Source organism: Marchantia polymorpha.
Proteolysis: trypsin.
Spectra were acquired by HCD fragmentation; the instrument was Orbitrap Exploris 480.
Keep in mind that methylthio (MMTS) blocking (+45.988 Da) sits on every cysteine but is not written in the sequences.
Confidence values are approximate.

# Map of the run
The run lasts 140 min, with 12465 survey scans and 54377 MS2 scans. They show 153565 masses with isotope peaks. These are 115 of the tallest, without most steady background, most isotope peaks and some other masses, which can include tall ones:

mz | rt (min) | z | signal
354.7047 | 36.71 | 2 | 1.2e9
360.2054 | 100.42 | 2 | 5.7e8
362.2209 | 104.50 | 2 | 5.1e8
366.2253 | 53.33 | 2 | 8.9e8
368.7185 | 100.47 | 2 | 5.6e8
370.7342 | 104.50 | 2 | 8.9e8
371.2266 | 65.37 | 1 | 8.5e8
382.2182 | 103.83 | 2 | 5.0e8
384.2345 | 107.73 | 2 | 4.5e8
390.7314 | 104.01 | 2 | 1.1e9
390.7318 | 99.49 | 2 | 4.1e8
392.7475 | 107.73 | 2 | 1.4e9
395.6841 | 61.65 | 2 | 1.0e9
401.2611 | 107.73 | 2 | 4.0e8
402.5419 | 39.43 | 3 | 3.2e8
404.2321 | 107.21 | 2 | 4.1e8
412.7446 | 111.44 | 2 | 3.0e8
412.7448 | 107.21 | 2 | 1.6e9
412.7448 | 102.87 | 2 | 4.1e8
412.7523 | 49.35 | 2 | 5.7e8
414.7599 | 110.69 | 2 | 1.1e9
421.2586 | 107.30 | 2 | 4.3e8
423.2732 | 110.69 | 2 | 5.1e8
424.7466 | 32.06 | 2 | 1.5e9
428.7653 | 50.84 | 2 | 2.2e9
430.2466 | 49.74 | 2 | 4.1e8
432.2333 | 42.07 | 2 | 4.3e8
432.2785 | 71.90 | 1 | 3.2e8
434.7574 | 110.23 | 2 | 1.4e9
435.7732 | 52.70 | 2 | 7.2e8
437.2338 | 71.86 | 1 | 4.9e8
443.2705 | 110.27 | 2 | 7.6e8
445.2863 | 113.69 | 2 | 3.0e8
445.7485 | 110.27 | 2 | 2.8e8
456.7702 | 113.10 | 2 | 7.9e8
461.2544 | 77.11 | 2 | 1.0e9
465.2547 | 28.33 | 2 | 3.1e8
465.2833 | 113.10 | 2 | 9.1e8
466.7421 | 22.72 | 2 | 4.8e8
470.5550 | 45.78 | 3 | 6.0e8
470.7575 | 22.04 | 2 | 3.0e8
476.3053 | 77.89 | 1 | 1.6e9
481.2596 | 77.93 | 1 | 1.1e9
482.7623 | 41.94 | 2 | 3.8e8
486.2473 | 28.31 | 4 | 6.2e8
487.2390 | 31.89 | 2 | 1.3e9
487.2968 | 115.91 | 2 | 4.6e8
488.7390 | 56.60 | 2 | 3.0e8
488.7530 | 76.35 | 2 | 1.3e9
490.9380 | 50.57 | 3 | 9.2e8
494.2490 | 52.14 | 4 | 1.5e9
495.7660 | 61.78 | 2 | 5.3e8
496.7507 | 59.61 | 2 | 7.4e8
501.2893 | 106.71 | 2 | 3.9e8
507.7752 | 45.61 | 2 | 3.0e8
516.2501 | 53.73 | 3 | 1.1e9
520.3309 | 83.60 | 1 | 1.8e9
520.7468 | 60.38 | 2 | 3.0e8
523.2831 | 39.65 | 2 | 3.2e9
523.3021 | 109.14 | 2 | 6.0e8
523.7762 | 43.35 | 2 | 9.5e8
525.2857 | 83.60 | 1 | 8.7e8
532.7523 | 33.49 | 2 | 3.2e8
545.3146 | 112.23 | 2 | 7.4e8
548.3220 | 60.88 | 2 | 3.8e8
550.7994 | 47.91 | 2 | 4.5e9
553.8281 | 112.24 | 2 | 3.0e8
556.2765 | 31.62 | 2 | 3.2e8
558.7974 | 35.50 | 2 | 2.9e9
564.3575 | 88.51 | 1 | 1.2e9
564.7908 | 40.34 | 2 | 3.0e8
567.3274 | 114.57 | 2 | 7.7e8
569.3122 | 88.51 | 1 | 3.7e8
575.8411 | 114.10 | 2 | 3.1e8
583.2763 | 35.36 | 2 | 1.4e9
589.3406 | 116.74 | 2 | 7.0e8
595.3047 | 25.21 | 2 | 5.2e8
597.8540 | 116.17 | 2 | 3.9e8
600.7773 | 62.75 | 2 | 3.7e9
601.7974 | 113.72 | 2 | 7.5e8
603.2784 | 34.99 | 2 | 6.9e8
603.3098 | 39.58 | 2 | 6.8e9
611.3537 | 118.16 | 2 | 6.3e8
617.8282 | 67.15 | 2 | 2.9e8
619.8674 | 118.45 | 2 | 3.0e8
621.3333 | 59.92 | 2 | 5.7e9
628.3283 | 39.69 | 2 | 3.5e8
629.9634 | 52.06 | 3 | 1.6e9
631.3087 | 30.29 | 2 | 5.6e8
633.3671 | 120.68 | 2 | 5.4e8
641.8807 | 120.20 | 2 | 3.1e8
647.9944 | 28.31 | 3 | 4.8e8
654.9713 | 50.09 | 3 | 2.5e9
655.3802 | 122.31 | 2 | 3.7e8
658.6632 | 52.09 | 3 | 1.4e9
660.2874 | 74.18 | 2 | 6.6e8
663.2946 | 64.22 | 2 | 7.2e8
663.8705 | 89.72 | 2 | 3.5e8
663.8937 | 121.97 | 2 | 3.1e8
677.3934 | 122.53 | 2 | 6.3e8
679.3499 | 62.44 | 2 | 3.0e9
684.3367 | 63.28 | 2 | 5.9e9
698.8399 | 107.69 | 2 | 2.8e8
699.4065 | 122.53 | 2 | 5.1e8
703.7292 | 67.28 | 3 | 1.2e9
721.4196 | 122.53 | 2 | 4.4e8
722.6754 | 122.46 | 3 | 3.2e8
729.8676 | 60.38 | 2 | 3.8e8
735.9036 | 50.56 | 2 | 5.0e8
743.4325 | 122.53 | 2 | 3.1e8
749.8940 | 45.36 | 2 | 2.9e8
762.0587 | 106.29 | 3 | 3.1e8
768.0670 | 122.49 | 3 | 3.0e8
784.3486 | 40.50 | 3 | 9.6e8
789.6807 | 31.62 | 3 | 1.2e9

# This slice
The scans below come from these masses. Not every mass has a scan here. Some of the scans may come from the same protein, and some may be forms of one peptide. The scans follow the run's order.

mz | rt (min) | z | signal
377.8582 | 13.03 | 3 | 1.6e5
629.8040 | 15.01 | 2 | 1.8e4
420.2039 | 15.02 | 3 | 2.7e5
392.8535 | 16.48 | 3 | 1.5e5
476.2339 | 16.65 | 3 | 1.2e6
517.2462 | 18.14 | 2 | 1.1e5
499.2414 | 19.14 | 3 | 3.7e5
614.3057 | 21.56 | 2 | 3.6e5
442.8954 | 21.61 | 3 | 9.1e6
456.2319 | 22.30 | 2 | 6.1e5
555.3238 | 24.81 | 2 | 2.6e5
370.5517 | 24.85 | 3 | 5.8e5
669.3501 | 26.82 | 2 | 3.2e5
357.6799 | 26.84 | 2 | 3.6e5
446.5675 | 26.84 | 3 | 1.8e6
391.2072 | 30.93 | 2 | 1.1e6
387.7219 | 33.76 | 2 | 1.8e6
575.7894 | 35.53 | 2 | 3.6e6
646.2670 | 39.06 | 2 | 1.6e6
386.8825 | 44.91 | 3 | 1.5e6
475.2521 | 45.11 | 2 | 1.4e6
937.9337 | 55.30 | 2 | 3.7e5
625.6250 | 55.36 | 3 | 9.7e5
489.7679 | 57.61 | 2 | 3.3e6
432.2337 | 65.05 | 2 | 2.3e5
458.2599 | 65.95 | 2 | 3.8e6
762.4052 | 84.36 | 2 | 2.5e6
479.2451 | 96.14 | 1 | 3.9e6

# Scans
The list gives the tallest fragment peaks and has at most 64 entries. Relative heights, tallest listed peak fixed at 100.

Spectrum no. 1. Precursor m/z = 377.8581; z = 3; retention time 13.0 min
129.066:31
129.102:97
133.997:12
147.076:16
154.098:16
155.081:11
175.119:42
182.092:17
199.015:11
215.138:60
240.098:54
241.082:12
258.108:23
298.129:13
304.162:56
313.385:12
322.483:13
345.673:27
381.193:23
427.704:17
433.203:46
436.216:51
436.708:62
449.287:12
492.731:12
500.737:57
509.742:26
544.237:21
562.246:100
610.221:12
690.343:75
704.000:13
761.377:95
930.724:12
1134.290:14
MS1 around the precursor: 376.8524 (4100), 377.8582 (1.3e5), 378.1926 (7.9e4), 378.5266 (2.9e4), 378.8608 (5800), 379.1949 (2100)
First choice: LEQAKEEER - 99%
Peak assignments: y1+ at 175.119 | a2+ at 215.138 | internal-EQ-H2O at 240.098 | internal-EQ at 258.108 | y2+ at 304.162 | y5++ at 345.673 | y6++ at 381.193 | y3+ at 433.203 | y7-H2O++ at 436.216 | y7-NH3++ at 436.708 | y8-H2O++ at 500.737 | y8++ at 509.742 | y4-H2O+ at 544.237 | y4+ at 562.246 | y5+ at 690.343 | y6+ at 761.377

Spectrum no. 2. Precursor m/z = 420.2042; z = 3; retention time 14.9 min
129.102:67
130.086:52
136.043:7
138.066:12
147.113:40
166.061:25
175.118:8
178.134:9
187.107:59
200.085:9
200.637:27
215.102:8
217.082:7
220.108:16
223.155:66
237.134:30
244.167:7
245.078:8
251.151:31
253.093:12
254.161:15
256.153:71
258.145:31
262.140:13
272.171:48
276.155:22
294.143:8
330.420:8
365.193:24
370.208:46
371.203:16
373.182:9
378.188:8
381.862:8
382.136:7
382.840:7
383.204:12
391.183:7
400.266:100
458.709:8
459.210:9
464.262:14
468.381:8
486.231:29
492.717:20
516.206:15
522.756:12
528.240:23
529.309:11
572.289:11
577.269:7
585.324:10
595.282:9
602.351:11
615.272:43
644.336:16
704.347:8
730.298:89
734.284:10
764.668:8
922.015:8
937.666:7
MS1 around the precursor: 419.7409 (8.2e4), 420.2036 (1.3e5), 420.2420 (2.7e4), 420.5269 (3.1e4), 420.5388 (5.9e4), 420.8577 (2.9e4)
First choice: DVRDEDEPRK - 99%
Peak assignments: y1-H2O+ at 129.102 | y1-NH3+ at 130.086 | y1+ at 147.113 | a2+ at 187.107 | y3++ at 200.637 | b2+ at 215.102 | internal-DE-CO at 217.082 | internal-DE at 245.078 | internal-PR at 254.161 | y4-H2O++ at 256.153 | internal-EPR-H2O at 365.193 | b3+ at 371.203 | y6-H2O++ at 378.188 | y9+++ at 381.862 | internal-EPR at 383.204 | y3+ at 400.266 | b4+ at 486.231 | internal-RDED at 516.206 | y8++ at 522.756 | y4+ at 529.309 | y9++ at 572.289 | b5+ at 615.272 | y5+ at 644.336 | b6+ at 730.298

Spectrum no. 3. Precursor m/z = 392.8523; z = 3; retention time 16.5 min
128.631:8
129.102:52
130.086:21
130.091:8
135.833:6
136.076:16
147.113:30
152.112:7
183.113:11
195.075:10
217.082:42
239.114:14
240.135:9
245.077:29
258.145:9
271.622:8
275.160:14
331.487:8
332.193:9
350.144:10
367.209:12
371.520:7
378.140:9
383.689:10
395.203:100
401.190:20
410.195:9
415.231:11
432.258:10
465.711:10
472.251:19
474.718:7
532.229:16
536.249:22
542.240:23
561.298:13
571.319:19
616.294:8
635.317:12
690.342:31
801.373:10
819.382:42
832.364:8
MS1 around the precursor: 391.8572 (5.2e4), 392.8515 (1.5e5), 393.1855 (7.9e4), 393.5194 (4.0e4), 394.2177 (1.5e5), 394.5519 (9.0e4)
First choice: none found
Several fragments fit a peptide of similar m/z: HTGVM(ox)VGM(ox)GQK, charge 3, m/z 392.85; its peaks: y1+ at 147.113 | b2+ at 239.114 | y3+ at 332.193 | b4+ at 395.203 | y5+ at 536.249 | b5+ at 542.240 | y6+ at 635.317

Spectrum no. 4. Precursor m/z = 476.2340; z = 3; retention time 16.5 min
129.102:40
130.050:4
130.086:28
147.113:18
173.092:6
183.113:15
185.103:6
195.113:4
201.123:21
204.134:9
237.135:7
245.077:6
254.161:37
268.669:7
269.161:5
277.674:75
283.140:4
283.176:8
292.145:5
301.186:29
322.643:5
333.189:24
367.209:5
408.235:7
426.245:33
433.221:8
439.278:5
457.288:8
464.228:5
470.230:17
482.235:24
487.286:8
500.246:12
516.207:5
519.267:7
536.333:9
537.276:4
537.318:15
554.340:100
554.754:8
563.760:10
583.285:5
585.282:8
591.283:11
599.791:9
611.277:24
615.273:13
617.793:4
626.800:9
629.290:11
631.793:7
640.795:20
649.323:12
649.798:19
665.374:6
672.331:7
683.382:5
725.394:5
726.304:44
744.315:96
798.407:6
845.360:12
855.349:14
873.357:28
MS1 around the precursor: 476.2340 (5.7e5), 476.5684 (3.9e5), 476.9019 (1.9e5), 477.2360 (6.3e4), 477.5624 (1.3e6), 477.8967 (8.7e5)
First choice: EVRDEDEPRPGK - 99%
Peak assignments: y1-H2O+ at 129.102 | y1-NH3+ at 130.086 | y1+ at 147.113 | a2+ at 201.123 | y2+ at 204.134 | internal-DE at 245.077 | internal-PR at 254.161 | y5-NH3++ at 269.161 | y5++ at 277.674 | y3-H2O+ at 283.176 | y3+ at 301.186 | y6-H2O++ at 333.189 | b3-H2O+ at 367.209 | internal-PRPG at 408.235 | y11+++ at 433.221 | y4-H2O+ at 439.278 | y4+ at 457.288 | y8++ at 464.228 | precursor-H2O+++ at 470.230 | b4-H2O+ at 482.235 | b4+ at 500.246 | internal-RDED at 516.207 | y5-NH3+ at 537.318 | y5+ at 554.340 | b9-H2O++ at 554.754 | b9++ at 563.760 | y10-NH3++ at 591.283 | y10++ at 599.791 | b5-H2O+ at 611.277 | b5+ at 629.290 | b11-H2O++ at 631.793 | b11++ at 640.795 | y11++ at 649.323 | y6-H2O+ at 665.374 | y6+ at 683.382 | b6-H2O+ at 726.304 | b6+ at 744.315 | y7+ at 798.407 | a7+ at 845.360 | b7-H2O+ at 855.349 | b7+ at 873.357

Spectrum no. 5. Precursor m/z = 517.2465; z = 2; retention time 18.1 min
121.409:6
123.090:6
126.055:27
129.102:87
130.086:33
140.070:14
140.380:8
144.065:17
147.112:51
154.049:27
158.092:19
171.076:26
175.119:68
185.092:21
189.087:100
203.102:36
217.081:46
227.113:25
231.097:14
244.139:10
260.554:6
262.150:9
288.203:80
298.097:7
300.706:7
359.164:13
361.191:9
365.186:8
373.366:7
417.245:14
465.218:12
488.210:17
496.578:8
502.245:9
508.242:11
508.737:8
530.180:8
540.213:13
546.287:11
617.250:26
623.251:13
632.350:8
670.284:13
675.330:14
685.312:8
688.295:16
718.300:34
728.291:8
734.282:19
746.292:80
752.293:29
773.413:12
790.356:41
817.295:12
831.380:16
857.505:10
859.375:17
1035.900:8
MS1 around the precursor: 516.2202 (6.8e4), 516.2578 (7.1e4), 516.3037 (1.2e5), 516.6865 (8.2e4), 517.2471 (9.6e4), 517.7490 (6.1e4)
First choice: SRDEEELR - 99%
Peak assignments: y1-NH3+ at 158.092 | y1+ at 175.119 | b2-NH3+ at 227.113 | b2+ at 244.139 | y2+ at 288.203 | b3+ at 359.164 | y3+ at 417.245 | y7-NH3++ at 465.218 | b4+ at 488.210 | precursor-H2O++ at 508.242 | precursor-NH3++ at 508.737 | y4+ at 546.287 | b5+ at 617.250 | y5+ at 675.330 | a6+ at 718.300 | b6+ at 746.292 | y6+ at 790.356 | a7+ at 831.380 | b7+ at 859.375

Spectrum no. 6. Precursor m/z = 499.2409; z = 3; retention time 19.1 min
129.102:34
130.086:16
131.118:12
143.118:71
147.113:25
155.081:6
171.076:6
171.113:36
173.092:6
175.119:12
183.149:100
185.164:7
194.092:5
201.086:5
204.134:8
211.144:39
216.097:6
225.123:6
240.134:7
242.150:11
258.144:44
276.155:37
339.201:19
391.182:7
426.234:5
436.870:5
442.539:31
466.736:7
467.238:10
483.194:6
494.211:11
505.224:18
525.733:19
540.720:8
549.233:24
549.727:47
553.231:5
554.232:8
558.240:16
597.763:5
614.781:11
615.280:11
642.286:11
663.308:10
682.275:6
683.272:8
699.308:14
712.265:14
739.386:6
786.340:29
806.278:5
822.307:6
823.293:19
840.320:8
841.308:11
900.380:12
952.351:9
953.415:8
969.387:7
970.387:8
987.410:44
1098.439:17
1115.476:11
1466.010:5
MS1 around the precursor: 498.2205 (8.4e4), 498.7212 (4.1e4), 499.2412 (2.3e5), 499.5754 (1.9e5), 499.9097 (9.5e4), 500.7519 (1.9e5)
First choice: VAPLQSNSGHNDEK - 99%
Peak assignments: y1-H2O+ at 129.102 | y1-NH3+ at 130.086 | a2+ at 143.118 | y1+ at 147.113 | b2+ at 171.113 | internal-PL-CO at 183.149 | internal-PL at 211.144 | internal-QS at 216.097 | internal-LQ at 242.150 | y2-H2O+ at 258.144 | y2+ at 276.155 | internal-PLQ at 339.201 | y3+ at 391.182 | internal-PLQS at 426.234 | y12+++ at 442.539 | y9++ at 494.211 | y4+ at 505.224 | y10-H2O++ at 549.233 | y10-NH3++ at 549.727 | y10++ at 558.240 | y11++ at 614.781 | y11++ M+1 at 615.280 | y5+ at 642.286 | y12++ at 663.308 | y6-NH3+ at 682.275 | y6+ at 699.308 | y7+ at 786.340 | y8+ at 900.380 | y9-NH3+ at 970.387 | y9+ at 987.410 | y10-NH3+ at 1098.439 | y10+ at 1115.476

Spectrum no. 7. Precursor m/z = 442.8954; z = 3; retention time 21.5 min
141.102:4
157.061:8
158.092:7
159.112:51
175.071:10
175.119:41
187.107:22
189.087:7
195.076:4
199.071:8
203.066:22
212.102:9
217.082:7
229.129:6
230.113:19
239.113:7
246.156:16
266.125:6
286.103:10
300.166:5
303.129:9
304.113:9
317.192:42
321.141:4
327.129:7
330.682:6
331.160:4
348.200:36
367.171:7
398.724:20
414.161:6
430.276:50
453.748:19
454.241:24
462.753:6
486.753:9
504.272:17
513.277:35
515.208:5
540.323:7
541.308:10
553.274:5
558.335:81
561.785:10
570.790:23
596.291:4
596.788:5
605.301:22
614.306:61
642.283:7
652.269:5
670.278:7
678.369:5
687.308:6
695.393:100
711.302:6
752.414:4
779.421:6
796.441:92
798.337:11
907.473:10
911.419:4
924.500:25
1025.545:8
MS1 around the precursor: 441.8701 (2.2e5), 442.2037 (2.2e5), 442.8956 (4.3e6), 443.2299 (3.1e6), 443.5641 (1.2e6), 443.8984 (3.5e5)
First choice: VSDTQTHQIAAR - 99%
Peak assignments: y1-NH3+ at 158.092 | a2+ at 159.112 | internal-SD-CO at 175.071 | y1+ at 175.119 | b2+ at 187.107 | internal-DT-CO at 189.087 | internal-DT-H2O at 199.071 | internal-SD at 203.066 | internal-TQ-H2O at 212.102 | internal-DT at 217.082 | y2-NH3+ at 229.129 | internal-TQ at 230.113 | internal-TH at 239.113 | y2+ at 246.156 | internal-HQ at 266.125 | internal-SDT-H2O at 286.103 | y3-NH3+ at 300.166 | internal-SDT at 304.113 | y3+ at 317.192 | internal-TQT at 331.160 | y6++ at 348.200 | internal-QTH at 367.171 | y7++ at 398.724 | y4+ at 430.276 | y8-H2O++ at 453.748 | y8-NH3++ at 454.241 | y8++ at 462.753 | y9-H2O++ at 504.272 | y9++ at 513.277 | y5-NH3+ at 541.308 | y5+ at 558.335 | y10-H2O++ at 561.785 | y10++ at 570.790 | y11-H2O++ at 605.301 | y11++ at 614.306 | y6-NH3+ at 678.369 | y6+ at 695.393 | y7-NH3+ at 779.421 | y7+ at 796.441 | y8-NH3+ at 907.473 | y8+ at 924.500 | y9+ at 1025.545

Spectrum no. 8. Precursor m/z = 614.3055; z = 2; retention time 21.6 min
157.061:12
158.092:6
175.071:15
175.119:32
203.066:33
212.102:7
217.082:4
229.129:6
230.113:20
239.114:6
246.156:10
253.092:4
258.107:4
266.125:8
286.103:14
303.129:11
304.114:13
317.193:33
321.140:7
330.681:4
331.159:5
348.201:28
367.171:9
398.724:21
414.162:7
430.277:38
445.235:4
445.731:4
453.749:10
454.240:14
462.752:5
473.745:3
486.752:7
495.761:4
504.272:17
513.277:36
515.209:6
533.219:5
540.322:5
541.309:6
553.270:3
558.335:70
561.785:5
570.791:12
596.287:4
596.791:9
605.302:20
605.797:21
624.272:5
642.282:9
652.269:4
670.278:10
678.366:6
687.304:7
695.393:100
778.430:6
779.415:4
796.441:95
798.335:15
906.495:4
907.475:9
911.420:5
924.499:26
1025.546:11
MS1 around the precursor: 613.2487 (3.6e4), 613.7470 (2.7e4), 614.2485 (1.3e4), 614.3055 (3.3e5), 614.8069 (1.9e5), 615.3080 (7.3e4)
Relative to scan 7, this peptide measures about 99.07 Da lighter. Shared peaks include that scan's y6++, y7+, y7++, y8+, y8++, y9+, y9++ and y10++.
First choice: SDTQTHQIAAR - 99%
Peak assignments: y1-NH3+ at 158.092 | a2+ at 175.071 | y1+ at 175.119 | b2+ at 203.066 | internal-TQ-H2O at 212.102 | internal-DT at 217.082 | y2-NH3+ at 229.129 | internal-TQ at 230.113 | internal-TH at 239.114 | y2+ at 246.156 | internal-HQ at 266.125 | b3-H2O+ at 286.103 | b3+ at 304.114 | y3+ at 317.193 | internal-TQT at 331.159 | y6++ at 348.201 | internal-QTH at 367.171 | y7++ at 398.724 | b4-H2O+ at 414.162 | y4+ at 430.277 | y8-H2O++ at 453.749 | y8-NH3++ at 454.240 | y8++ at 462.752 | y9-H2O++ at 504.272 | y9++ at 513.277 | b5-H2O+ at 515.209 | b5+ at 533.219 | y5-NH3+ at 541.309 | y5+ at 558.335 | y10-H2O++ at 561.785 | y10++ at 570.791 | precursor-H2O++ at 605.302 | precursor-NH3++ at 605.797 | a6+ at 642.282 | b6-H2O+ at 652.269 | b6+ at 670.278 | y6-NH3+ at 678.366 | y6+ at 695.393 | y7-H2O+ at 778.430 | y7-NH3+ at 779.415 | y7+ at 796.441 | b7+ at 798.335 | y8-H2O+ at 906.495 | y8-NH3+ at 907.475 | b8+ at 911.420 | y8+ at 924.499 | y9+ at 1025.546

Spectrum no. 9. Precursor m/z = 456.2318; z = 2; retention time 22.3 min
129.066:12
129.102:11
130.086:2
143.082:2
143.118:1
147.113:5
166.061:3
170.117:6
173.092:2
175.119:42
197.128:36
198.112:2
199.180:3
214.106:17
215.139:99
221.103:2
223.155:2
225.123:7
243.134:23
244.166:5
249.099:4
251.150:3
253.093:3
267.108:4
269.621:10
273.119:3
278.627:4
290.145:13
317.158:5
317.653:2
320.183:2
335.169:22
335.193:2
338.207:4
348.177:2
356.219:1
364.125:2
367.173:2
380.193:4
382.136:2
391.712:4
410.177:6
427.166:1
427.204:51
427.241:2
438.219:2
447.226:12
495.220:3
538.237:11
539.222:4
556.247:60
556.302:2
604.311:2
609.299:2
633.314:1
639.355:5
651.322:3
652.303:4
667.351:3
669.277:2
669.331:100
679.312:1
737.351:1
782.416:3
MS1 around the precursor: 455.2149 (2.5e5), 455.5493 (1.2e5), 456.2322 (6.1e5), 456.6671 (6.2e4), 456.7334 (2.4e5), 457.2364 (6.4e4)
First choice: EILEHDR - 99%
Peak assignments: y1+ at 175.119 | a2+ at 215.139 | b2-H2O+ at 225.123 | b2+ at 243.134 | internal-EH-H2O at 249.099 | internal-HD at 253.093 | internal-EH at 267.108 | y4-H2O++ at 269.621 | y2-NH3+ at 273.119 | y4++ at 278.627 | y2+ at 290.145 | y5++ at 335.169 | b3-H2O+ at 338.207 | b3+ at 356.219 | internal-EHD-H2O at 364.125 | internal-LEH at 380.193 | internal-EHD at 382.136 | y6++ at 391.712 | y3-NH3+ at 410.177 | y3+ at 427.204 | precursor-H2O++ at 447.226 | internal-LEHD at 495.220 | y4-H2O+ at 538.237 | y4-NH3+ at 539.222 | y4+ at 556.247 | b5-H2O+ at 604.311 | y5-H2O+ at 651.322 | y5-NH3+ at 652.303 | y5+ at 669.331 | b6+ at 737.351 | y6+ at 782.416

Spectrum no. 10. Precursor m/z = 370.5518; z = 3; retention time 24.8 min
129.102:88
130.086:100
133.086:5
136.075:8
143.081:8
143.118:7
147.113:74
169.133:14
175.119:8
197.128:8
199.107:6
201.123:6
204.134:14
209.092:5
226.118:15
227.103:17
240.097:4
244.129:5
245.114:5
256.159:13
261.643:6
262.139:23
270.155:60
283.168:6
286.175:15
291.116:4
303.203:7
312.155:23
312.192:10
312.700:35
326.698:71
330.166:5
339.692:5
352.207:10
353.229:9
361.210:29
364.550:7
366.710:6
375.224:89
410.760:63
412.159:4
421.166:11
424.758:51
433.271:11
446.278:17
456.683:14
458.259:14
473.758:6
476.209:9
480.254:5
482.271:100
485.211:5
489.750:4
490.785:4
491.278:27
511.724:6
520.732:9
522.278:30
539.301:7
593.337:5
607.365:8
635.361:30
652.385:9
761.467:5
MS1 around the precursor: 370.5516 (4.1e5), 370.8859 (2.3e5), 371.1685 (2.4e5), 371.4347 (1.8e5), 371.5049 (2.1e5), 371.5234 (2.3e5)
First choice: RRPEIPVDK - 99%
Peak assignments: y1-H2O+ at 129.102 | y1-NH3+ at 130.086 | y1+ at 147.113 | internal-PV-CO at 169.133 | internal-PV at 197.128 | internal-PE-CO at 199.107 | internal-PE-H2O at 209.092 | internal-PE at 227.103 | y2-H2O+ at 244.129 | y2-NH3+ at 245.114 | b4-NH3++ at 261.643 | y2+ at 262.139 | b4++ at 270.155 | y5++ at 286.175 | internal-PVD at 312.155 | b5++ at 326.698 | y3+ at 361.210 | precursor-H2O+++ at 364.550 | b6-NH3++ at 366.710 | b6++ at 375.224 | b7++ at 424.758 | y4+ at 458.259 | b8-NH3++ at 473.758 | b8++ at 482.271 | b4-NH3+ at 522.278 | b4+ at 539.301 | b5-NH3+ at 635.361 | b5+ at 652.385

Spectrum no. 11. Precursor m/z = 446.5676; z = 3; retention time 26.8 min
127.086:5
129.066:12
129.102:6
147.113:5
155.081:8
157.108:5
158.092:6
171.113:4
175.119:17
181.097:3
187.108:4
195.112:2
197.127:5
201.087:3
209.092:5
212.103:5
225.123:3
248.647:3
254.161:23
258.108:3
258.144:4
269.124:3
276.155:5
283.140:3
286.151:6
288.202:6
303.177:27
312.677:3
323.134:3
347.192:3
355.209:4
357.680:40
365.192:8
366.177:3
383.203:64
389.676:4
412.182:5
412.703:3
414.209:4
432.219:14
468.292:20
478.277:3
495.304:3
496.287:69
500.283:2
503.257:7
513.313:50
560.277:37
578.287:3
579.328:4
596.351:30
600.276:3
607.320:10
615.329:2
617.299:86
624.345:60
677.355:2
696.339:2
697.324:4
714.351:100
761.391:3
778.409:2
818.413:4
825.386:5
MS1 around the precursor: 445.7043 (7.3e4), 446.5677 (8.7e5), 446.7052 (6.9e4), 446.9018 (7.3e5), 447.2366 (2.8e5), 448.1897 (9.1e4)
First choice: RPELQPGGAEQR - 99%
Peak assignments: internal-PG-CO at 127.086 | internal-GA at 129.066 | internal-PG at 155.081 | y1-H2O+ at 157.108 | y1-NH3+ at 158.092 | y1+ at 175.119 | internal-AE at 201.087 | internal-PGG at 212.103 | b4++ at 248.647 | b2+ at 254.161 | internal-EQ at 258.108 | internal-QPG at 283.140 | y2-NH3+ at 286.151 | y2+ at 303.177 | b5++ at 312.677 | a3+ at 355.209 | y7++ at 357.680 | b3-H2O+ at 365.192 | b3-NH3+ at 366.177 | b3+ at 383.203 | internal-PGGAE at 412.182 | y8-H2O++ at 412.703 | y3-H2O+ at 414.209 | y3+ at 432.219 | a4+ at 468.292 | b4-H2O+ at 478.277 | b4+ at 496.287 | y4+ at 503.257 | y5+ at 560.277 | a5+ at 596.351 | y6-NH3+ at 600.276 | b5-NH3+ at 607.320 | y6+ at 617.299 | b5+ at 624.345 | y7-H2O+ at 696.339 | y7-NH3+ at 697.324 | y7+ at 714.351 | b7-NH3+ at 761.391 | b8-NH3+ at 818.413 | y8-NH3+ at 825.386

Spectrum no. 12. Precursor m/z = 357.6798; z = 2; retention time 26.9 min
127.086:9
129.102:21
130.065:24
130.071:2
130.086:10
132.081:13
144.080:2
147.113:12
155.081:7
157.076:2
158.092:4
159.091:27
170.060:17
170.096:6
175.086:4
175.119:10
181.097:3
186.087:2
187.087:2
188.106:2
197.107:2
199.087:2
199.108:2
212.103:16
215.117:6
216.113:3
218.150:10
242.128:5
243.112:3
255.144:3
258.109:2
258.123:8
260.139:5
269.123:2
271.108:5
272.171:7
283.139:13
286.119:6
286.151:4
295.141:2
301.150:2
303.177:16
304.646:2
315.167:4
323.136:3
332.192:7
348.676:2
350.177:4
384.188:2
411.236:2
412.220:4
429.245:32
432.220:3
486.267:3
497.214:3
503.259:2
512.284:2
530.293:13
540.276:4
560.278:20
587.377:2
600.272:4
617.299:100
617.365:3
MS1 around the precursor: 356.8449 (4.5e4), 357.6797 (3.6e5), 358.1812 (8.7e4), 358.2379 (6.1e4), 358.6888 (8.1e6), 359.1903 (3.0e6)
Against scan 11, this peptide measures about 623.34 Da lighter. The two peak together, so the shorter may have broken off the longer in the ion source. Shared peaks include scan 11's y1+, y2+, y3+, y4+, y5+ and y6+.
First choice: PGGAEQR - 99%
Peak assignments: a2+ at 127.086 | b2+ at 155.081 | y1-NH3+ at 158.092 | y1+ at 175.119 | internal-GGA at 186.087 | b3+ at 212.103 | a4+ at 255.144 | internal-GAE at 258.109 | b4+ at 283.139 | y2-NH3+ at 286.151 | y2+ at 303.177 | precursor-H2O++ at 348.676 | y3+ at 432.220 | y4+ at 503.259 | y5+ at 560.278 | y6-NH3+ at 600.272 | y6+ at 617.299

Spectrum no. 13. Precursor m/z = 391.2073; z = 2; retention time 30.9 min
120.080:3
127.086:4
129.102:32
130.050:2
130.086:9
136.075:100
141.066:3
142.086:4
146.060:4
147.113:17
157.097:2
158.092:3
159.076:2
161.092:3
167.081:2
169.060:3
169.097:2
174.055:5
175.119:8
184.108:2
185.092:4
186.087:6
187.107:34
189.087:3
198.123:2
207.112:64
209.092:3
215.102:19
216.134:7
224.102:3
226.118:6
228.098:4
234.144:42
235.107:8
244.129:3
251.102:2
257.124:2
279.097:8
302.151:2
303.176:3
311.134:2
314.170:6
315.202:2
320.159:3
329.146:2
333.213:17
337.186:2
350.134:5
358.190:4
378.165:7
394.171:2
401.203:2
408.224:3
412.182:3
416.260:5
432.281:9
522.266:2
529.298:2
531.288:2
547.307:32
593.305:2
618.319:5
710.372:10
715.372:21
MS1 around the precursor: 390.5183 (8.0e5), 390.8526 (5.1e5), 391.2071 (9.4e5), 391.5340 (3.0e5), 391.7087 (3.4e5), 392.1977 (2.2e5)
First choice: AYDVVSK - 99%
Peak assignments: y1-H2O+ at 129.102 | y1-NH3+ at 130.086 | Y immonium at 136.075 | y1+ at 147.113 | internal-VS-H2O at 169.097 | internal-VS at 187.107 | a2+ at 207.112 | internal-DV at 215.102 | y2-H2O+ at 216.134 | y2+ at 234.144 | b2+ at 235.107 | internal-YD-CO at 251.102 | internal-YD at 279.097 | internal-DVV at 314.170 | y3-H2O+ at 315.202 | y3+ at 333.213 | b3+ at 350.134 | internal-YDV at 378.165 | internal-DVVS at 401.203 | y4+ at 432.281 | y5-H2O+ at 529.298 | y5+ at 547.307 | y6+ at 710.372

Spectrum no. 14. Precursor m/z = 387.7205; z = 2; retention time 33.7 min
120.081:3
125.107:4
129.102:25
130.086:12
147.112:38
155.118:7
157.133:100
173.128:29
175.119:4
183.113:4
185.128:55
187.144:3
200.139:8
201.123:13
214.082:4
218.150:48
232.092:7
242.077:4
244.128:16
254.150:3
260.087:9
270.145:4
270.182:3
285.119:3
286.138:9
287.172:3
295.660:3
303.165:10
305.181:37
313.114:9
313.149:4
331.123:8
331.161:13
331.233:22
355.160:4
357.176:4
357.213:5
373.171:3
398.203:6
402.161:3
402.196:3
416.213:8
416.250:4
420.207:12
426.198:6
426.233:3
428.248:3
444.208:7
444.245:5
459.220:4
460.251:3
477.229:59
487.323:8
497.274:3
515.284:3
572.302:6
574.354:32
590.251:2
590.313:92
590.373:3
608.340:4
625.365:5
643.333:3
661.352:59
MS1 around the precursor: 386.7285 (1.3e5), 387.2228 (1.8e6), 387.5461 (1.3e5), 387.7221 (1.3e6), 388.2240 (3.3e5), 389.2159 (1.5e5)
First choice: LALGDSAK - 99%
Peak assignments: y1-H2O+ at 129.102 | y1-NH3+ at 130.086 | y1+ at 147.112 | a2+ at 157.133 | b2+ at 185.128 | y2-H2O+ at 200.139 | y2-NH3+ at 201.123 | y2+ at 218.150 | internal-GDS-H2O at 242.077 | internal-GDS at 260.087 | internal-LGD at 286.138 | y3-H2O+ at 287.172 | y6++ at 295.660 | y3+ at 305.181 | internal-GDSA at 331.123 | internal-ALGD at 357.176 | internal-LGDS at 373.171 | y4-H2O+ at 402.196 | y4+ at 420.207 | y5-H2O+ at 459.220 | y5+ at 477.229 | y6-H2O+ at 572.302 | y6+ at 590.313 | y7-H2O+ at 643.333 | y7+ at 661.352

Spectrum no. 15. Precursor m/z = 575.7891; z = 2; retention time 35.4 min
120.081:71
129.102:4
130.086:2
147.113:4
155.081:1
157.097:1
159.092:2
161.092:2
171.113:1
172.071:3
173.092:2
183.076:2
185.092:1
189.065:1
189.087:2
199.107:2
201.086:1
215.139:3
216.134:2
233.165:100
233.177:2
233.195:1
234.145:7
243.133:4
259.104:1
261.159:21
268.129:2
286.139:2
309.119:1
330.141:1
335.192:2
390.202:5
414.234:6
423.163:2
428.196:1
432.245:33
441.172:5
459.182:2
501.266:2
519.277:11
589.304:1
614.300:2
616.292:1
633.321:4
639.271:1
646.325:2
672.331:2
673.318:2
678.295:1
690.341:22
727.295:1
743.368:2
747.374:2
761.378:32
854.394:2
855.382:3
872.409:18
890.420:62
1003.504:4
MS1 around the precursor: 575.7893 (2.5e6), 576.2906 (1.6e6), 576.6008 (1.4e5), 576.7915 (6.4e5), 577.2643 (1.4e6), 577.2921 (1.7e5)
First choice: FIEAGNSPTSK - 99%
Peak assignments: F immonium at 120.081 | y1-H2O+ at 129.102 | y1-NH3+ at 130.086 | y1+ at 147.113 | internal-SP-CO at 157.097 | internal-TS-CO at 161.092 | internal-PT-CO at 171.113 | internal-GN at 172.071 | internal-EA-CO at 173.092 | internal-EA-H2O at 183.076 | internal-SP at 185.092 | internal-TS at 189.087 | internal-PT at 199.107 | internal-EA at 201.086 | internal-IE-CO at 215.139 | y2-H2O+ at 216.134 | a2+ at 233.165 | y2+ at 234.145 | internal-IE at 243.133 | internal-GNS at 259.104 | b2+ at 261.159 | internal-SPT-H2O at 268.129 | internal-SPT at 286.139 | internal-AGNS at 330.141 | y3+ at 335.192 | b3+ at 390.202 | y4-H2O+ at 414.234 | y4+ at 432.245 | y5-H2O+ at 501.266 | y5+ at 519.277 | y6-NH3+ at 616.292 | y6+ at 633.321 | y7-H2O+ at 672.331 | y7-NH3+ at 673.318 | y7+ at 690.341 | y8-H2O+ at 743.368 | y8+ at 761.378 | y9-H2O+ at 872.409 | y9+ at 890.420 | y10+ at 1003.504

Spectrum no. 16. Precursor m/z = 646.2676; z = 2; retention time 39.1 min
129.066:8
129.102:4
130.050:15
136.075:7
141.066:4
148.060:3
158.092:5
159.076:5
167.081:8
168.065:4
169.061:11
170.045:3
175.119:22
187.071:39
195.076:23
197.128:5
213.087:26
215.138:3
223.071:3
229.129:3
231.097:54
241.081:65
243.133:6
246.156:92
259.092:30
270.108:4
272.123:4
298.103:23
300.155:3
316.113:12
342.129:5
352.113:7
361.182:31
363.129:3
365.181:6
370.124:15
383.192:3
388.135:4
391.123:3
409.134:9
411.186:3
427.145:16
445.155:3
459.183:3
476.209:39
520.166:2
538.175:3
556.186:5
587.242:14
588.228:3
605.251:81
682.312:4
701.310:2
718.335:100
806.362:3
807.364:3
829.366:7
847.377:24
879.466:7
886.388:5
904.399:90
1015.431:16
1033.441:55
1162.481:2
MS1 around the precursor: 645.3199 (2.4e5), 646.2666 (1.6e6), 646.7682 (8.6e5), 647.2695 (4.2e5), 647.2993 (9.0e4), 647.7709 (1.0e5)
First choice: EEEGELEDDAR - 99%
Peak assignments: y1-NH3+ at 158.092 | internal-EG-CO at 159.076 | internal-EG-H2O at 169.061 | y1+ at 175.119 | internal-EG at 187.071 | internal-EL-CO at 215.138 | y2-NH3+ at 229.129 | a2+ at 231.097 | b2-H2O+ at 241.081 | internal-EL at 243.133 | y2+ at 246.156 | b2+ at 259.092 | internal-EEG-H2O at 298.103 | internal-GEL at 300.155 | internal-EEG at 316.113 | y3+ at 361.182 | b3-H2O+ at 370.124 | b3+ at 388.135 | b4-H2O+ at 427.145 | b4+ at 445.155 | y4-NH3+ at 459.183 | y4+ at 476.209 | b5-H2O+ at 556.186 | y5-H2O+ at 587.242 | y5-NH3+ at 588.228 | y5+ at 605.251 | y6-NH3+ at 701.310 | y6+ at 718.335 | y7-H2O+ at 829.366 | y7+ at 847.377 | y8-H2O+ at 886.388 | y8+ at 904.399 | y9-H2O+ at 1015.431 | y9+ at 1033.441 | y10+ at 1162.481

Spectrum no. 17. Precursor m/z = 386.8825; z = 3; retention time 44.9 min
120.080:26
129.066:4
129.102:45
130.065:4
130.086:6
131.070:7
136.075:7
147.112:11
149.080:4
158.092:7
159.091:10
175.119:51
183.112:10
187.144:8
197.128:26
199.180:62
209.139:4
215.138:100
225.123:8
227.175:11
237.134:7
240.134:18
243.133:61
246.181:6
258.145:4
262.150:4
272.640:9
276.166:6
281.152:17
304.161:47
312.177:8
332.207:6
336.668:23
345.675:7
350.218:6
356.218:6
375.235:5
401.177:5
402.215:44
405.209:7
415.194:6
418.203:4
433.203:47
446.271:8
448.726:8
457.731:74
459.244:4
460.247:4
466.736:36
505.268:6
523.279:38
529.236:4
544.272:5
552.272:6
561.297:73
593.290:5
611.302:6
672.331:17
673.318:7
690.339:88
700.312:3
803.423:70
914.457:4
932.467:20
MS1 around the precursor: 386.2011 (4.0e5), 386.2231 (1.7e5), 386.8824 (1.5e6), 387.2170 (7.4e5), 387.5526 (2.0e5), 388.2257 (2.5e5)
First choice: LLELEKEER - 99%
Peak assignments: y1-NH3+ at 158.092 | y1+ at 175.119 | a2+ at 199.180 | internal-LE-CO at 215.138 | internal-LE-H2O at 225.123 | b2+ at 227.175 | internal-EK-H2O at 240.134 | internal-LE at 243.133 | internal-EK at 258.145 | y4-NH3++ at 272.640 | y4++ at 281.152 | y2+ at 304.161 | y5-H2O++ at 336.668 | y5++ at 345.675 | b3+ at 356.218 | y6++ at 402.215 | y3-H2O+ at 415.194 | y3+ at 433.203 | y7-H2O++ at 457.731 | y7++ at 466.736 | y8++ at 523.279 | y4-NH3+ at 544.272 | y4+ at 561.297 | y5-H2O+ at 672.331 | y5-NH3+ at 673.318 | y5+ at 690.339 | y6+ at 803.423 | y7-H2O+ at 914.457 | y7+ at 932.467

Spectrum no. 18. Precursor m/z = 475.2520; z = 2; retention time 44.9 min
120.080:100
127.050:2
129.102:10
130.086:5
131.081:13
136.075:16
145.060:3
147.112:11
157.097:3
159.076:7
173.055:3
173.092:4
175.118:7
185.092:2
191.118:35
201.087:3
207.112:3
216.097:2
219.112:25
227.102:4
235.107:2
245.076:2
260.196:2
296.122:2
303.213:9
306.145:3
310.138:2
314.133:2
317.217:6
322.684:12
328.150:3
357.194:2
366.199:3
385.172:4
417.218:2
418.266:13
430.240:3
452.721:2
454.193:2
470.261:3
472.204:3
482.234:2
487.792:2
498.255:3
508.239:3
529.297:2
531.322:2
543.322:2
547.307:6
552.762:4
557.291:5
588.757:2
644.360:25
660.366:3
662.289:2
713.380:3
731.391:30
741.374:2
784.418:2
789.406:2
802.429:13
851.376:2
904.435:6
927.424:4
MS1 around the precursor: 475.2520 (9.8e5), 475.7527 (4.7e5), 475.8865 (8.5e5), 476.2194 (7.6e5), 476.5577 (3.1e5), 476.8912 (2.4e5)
First choice: FASPETGIK - 99%
Peak assignments: F immonium at 120.080 | y1-H2O+ at 129.102 | y1-NH3+ at 130.086 | internal-AS-CO at 131.081 | y1+ at 147.112 | internal-SP-CO at 157.097 | internal-AS at 159.076 | internal-SP at 185.092 | a2+ at 191.118 | b2+ at 219.112 | internal-PE at 227.102 | y2+ at 260.196 | internal-SPE-H2O at 296.122 | b3+ at 306.145 | internal-PET-H2O at 310.138 | internal-SPE at 314.133 | y3+ at 317.217 | y6++ at 322.684 | internal-PET at 328.150 | y7-H2O++ at 357.194 | y7++ at 366.199 | internal-ASPE at 385.172 | y4+ at 418.266 | internal-PETGI at 498.255 | y5-H2O+ at 529.297 | y5+ at 547.307 | y6+ at 644.360 | y7-H2O+ at 713.380 | y7+ at 731.391 | y8-H2O+ at 784.418 | y8+ at 802.429

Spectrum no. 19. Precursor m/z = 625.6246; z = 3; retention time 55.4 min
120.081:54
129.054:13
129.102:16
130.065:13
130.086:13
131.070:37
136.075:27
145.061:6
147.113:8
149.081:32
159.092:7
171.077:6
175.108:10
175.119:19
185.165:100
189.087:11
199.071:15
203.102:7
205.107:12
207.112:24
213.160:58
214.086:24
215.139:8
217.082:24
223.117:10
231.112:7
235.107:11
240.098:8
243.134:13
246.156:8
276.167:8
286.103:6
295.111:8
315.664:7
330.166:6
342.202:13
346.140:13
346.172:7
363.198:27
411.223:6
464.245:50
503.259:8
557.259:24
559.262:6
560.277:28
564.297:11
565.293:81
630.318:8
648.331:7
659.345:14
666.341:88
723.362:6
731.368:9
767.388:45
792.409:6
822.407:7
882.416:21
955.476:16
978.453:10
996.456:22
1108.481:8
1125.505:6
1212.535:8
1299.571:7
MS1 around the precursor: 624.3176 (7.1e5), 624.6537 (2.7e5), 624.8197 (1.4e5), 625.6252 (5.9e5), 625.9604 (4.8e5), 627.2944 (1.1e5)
First choice: VLESFSSENDTTTTSTR - 99%
Peak assignments: F immonium at 120.081 | internal-TS-H2O at 171.077 | internal-TT-CO at 175.108 | y1+ at 175.119 | a2+ at 185.165 | internal-TS at 189.087 | internal-ES-H2O at 199.071 | internal-TT at 203.102 | internal-SF-CO at 207.112 | b2+ at 213.160 | internal-LE-CO at 215.139 | internal-ES at 217.082 | internal-SF at 235.107 | internal-LE at 243.134 | y2+ at 276.167 | internal-LES at 330.166 | b3+ at 342.202 | y3-NH3+ at 346.172 | y3+ at 363.198 | b4-H2O+ at 411.223 | y4+ at 464.245 | y5+ at 565.293 | y6-H2O+ at 648.331 | y6+ at 666.341 | y7+ at 767.388 | y8+ at 882.416 | y9-H2O+ at 978.453 | y9+ at 996.456 | b10+ at 1108.481 | y10+ at 1125.505 | y11+ at 1212.535 | y12+ at 1299.571

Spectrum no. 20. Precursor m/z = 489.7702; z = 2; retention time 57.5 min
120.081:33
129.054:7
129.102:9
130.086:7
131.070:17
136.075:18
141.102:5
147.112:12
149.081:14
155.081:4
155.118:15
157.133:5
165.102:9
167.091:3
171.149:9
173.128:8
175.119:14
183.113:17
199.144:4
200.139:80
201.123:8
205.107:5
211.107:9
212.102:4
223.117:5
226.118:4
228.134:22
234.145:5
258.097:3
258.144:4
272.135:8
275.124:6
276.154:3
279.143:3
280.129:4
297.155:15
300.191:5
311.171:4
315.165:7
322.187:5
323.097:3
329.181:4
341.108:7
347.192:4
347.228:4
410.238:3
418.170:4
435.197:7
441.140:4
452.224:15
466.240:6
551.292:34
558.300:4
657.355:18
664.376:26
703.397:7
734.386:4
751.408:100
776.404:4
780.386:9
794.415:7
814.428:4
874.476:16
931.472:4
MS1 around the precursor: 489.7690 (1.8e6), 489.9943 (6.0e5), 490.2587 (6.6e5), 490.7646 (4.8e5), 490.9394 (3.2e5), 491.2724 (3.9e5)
First choice: NLSIVYNR - 99%
Peak assignments: Y immonium at 136.075 | internal-LS-CO at 173.128 | y1+ at 175.119 | internal-LS-H2O at 183.113 | a2+ at 200.139 | internal-LS at 201.123 | b2-NH3+ at 211.107 | b2+ at 228.134 | y2-NH3+ at 272.135 | b3-H2O+ at 297.155 | internal-SIV at 300.191 | b3+ at 315.165 | b4-H2O+ at 410.238 | y3-NH3+ at 435.197 | y3+ at 452.224 | y4+ at 551.292 | y5+ at 664.376 | y6-NH3+ at 734.386 | y6+ at 751.408

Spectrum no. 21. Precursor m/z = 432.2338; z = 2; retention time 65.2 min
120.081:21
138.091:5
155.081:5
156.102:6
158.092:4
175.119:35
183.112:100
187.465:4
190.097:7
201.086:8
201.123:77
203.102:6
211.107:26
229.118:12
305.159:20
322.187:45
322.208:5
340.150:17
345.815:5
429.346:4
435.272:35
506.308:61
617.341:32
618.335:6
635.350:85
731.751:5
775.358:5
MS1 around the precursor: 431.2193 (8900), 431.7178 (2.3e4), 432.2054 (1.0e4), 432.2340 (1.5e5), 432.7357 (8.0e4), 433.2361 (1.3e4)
First choice: EVEALFR - 95%
Peak assignments: F immonium at 120.081 | y1-NH3+ at 158.092 | y1+ at 175.119 | internal-EA at 201.086 | a2+ at 201.123 | b2-H2O+ at 211.107 | b2+ at 229.118 | y2-NH3+ at 305.159 | y2+ at 322.187 | b3-H2O+ at 340.150 | y3+ at 435.272 | y4+ at 506.308 | y5-H2O+ at 617.341 | y5+ at 635.350

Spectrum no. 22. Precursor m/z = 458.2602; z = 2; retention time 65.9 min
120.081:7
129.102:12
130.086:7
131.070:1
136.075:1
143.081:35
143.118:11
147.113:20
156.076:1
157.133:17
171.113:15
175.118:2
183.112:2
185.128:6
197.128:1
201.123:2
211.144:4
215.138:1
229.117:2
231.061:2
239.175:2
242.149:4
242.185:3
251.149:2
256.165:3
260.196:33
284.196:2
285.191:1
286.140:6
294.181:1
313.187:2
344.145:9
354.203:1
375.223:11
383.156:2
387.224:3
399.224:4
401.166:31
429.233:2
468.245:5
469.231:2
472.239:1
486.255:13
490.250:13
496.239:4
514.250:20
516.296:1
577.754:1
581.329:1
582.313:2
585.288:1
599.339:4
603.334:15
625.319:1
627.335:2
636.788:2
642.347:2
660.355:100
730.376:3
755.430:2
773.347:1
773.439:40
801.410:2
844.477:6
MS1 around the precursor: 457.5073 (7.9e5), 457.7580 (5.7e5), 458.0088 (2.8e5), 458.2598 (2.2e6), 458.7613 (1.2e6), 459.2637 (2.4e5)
First choice: AALGLDDIK - 99%
Peak assignments: y1-H2O+ at 129.102 | y1-NH3+ at 130.086 | b2+ at 143.081 | internal-LG-CO at 143.118 | y1+ at 147.113 | internal-AL-CO at 157.133 | internal-LG at 171.113 | internal-AL at 185.128 | internal-LD-CO at 201.123 | internal-LD at 229.117 | internal-DD at 231.061 | internal-ALG at 242.149 | y2-H2O+ at 242.185 | b3+ at 256.165 | y2+ at 260.196 | internal-LGL at 284.196 | a4+ at 285.191 | internal-GLD at 286.140 | b4+ at 313.187 | internal-LDD at 344.145 | y3+ at 375.223 | y7++ at 387.224 | internal-LGLD at 399.224 | internal-GLDD at 401.166 | y4-H2O+ at 472.239 | y4+ at 490.250 | y5+ at 603.334 | y6-H2O+ at 642.347 | y6+ at 660.355 | y7-H2O+ at 755.430 | y7+ at 773.439 | y8+ at 844.477

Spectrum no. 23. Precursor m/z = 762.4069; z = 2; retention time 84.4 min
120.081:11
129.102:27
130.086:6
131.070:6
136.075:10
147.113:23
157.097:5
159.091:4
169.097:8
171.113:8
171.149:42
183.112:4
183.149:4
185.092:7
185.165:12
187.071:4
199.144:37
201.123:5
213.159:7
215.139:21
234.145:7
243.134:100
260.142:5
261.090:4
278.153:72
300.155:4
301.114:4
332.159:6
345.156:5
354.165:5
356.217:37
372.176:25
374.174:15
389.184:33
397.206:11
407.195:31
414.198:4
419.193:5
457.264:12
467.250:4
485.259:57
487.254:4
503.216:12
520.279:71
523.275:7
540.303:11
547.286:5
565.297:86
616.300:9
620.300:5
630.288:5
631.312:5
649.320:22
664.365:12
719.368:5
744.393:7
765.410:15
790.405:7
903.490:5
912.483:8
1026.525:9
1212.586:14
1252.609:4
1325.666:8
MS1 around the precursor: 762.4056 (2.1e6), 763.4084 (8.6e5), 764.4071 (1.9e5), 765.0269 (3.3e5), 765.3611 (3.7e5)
First choice: VVIGENFTVPAYSK - 99%
Peak assignments: F immonium at 120.081 | y1-H2O+ at 129.102 | y1-NH3+ at 130.086 | Y immonium at 136.075 | y1+ at 147.113 | a2+ at 171.149 | b2+ at 199.144 | y2+ at 234.145 | internal-IGE at 300.155 | internal-GEN at 301.114 | internal-PAY at 332.159 | y3+ at 397.206 | internal-IGEN at 414.198 | internal-PAYS at 419.193 | y5-H2O+ at 547.286 | y5+ at 565.297 | y6+ at 664.365 | y7+ at 765.410 | y8+ at 912.483 | y9+ at 1026.525 | y11+ at 1212.586 | y12+ at 1325.666

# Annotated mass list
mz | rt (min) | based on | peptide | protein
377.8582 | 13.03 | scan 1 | LEQAKEEER | CWF21 domain-containing protein (A0A176VLH2)
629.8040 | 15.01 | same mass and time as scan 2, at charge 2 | DVRDEDEPRK | CWF21 domain-containing protein (A0A176VLH2)
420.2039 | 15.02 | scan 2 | DVRDEDEPRK | CWF21 domain-containing protein (A0A176VLH2)
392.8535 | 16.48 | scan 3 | unknown | -
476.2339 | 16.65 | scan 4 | EVRDEDEPRPGK | CWF21 domain-containing protein (A0A176VLH2)
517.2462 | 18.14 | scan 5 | SRDEEELR | CWF21 domain-containing protein (A0A176VLH2)
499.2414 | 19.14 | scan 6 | VAPLQSNSGHNDEK | Phosphatidylinositol transfer protein N-terminal domain-containing protein (A0A176VWD7)
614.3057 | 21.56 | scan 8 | SDTQTHQIAAR | CWF21 domain-containing protein (A0A176VLH2)
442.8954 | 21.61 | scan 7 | VSDTQTHQIAAR | CWF21 domain-containing protein (A0A176VLH2)
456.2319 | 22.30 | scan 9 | EILEHDR | CWF21 domain-containing protein (A0A176VLH2)
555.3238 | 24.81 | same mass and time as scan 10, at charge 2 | RRPEIPVDK | F-ATPase gamma subunit (A0AAF6BK76)
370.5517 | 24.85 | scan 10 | RRPEIPVDK | F-ATPase gamma subunit (A0AAF6BK76)
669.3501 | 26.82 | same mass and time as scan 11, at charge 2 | RPELQPGGAEQR | CRAL-TRIO domain-containing protein (A0A176VPR4)
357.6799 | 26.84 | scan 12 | PGGAEQR | CRAL-TRIO domain-containing protein (A0A176VPR4)
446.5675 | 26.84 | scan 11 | RPELQPGGAEQR | CRAL-TRIO domain-containing protein (A0A176VPR4)
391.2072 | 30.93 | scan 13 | AYDVVSK | Translation initiation factor eIF2B subunit epsilon (A0AAF6BSK2)
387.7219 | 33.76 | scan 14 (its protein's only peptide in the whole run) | LALGDSAK | PGG domain-containing protein (A0AAF6BX00) (rests on one peptide)
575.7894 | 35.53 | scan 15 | FIEAGNSPTSK | F-ATPase gamma subunit (A0AAF6BK76)
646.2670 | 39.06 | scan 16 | EEEGELEDDAR | Translation initiation factor eIF2B subunit epsilon (A0AAF6BSK2)
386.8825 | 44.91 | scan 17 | LLELEKEER | CWF21 domain-containing protein (A0A176VLH2)
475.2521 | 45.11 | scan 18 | FASPETGIK | Translation initiation factor eIF2B subunit epsilon (A0AAF6BSK2)
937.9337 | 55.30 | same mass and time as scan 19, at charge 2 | VLESFSSENDTTTTSTR | CWF21 domain-containing protein (A0A176VLH2)
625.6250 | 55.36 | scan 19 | VLESFSSENDTTTTSTR | CWF21 domain-containing protein (A0A176VLH2)
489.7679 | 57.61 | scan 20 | NLSIVYNR | F-ATPase gamma subunit (A0AAF6BK76)
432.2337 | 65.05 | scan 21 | EVEALFR | Translation initiation factor eIF2B subunit epsilon (A0AAF6BSK2)
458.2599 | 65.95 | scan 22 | AALGLDDIK | CWF21 domain-containing protein (A0A176VLH2)
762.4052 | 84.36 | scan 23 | VVIGENFTVPAYSK | Translation initiation factor eIF2B subunit epsilon (A0AAF6BSK2)
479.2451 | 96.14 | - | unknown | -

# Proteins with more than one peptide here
- Scans 1, 2, 4, 5, 7, 8, 9, 17, 19 and 22: 10 peptides of CWF21 domain-containing protein (AXG93_517s1310, A0A176VLH2). These scans cover residues 54-60, 95-123, 133-141, 173-181, 238-246, 304-311, 319-328 and 369-380 of its 398 residues.
- Scans 10, 15 and 20: 3 peptides of F-ATPase gamma subunit (Mp_5g19870, A0AAF6BK76). These scans cover residues 190-209 and 356-363 of its 384 residues.
- Scans 11 and 12: 2 peptides of CRAL-TRIO domain-containing protein (AXG93_3491s1220, A0A176VPR4). These scans cover residues 495-506 of its 553 residues.
- Scans 13, 16, 18, 21 and 23: 5 peptides of Translation initiation factor eIF2B subunit epsilon (Mp_6g16030, A0AAF6BSK2). These scans cover residues 295-301, 317-325, 424-437, 535-545 and 577-583 of its 745 residues.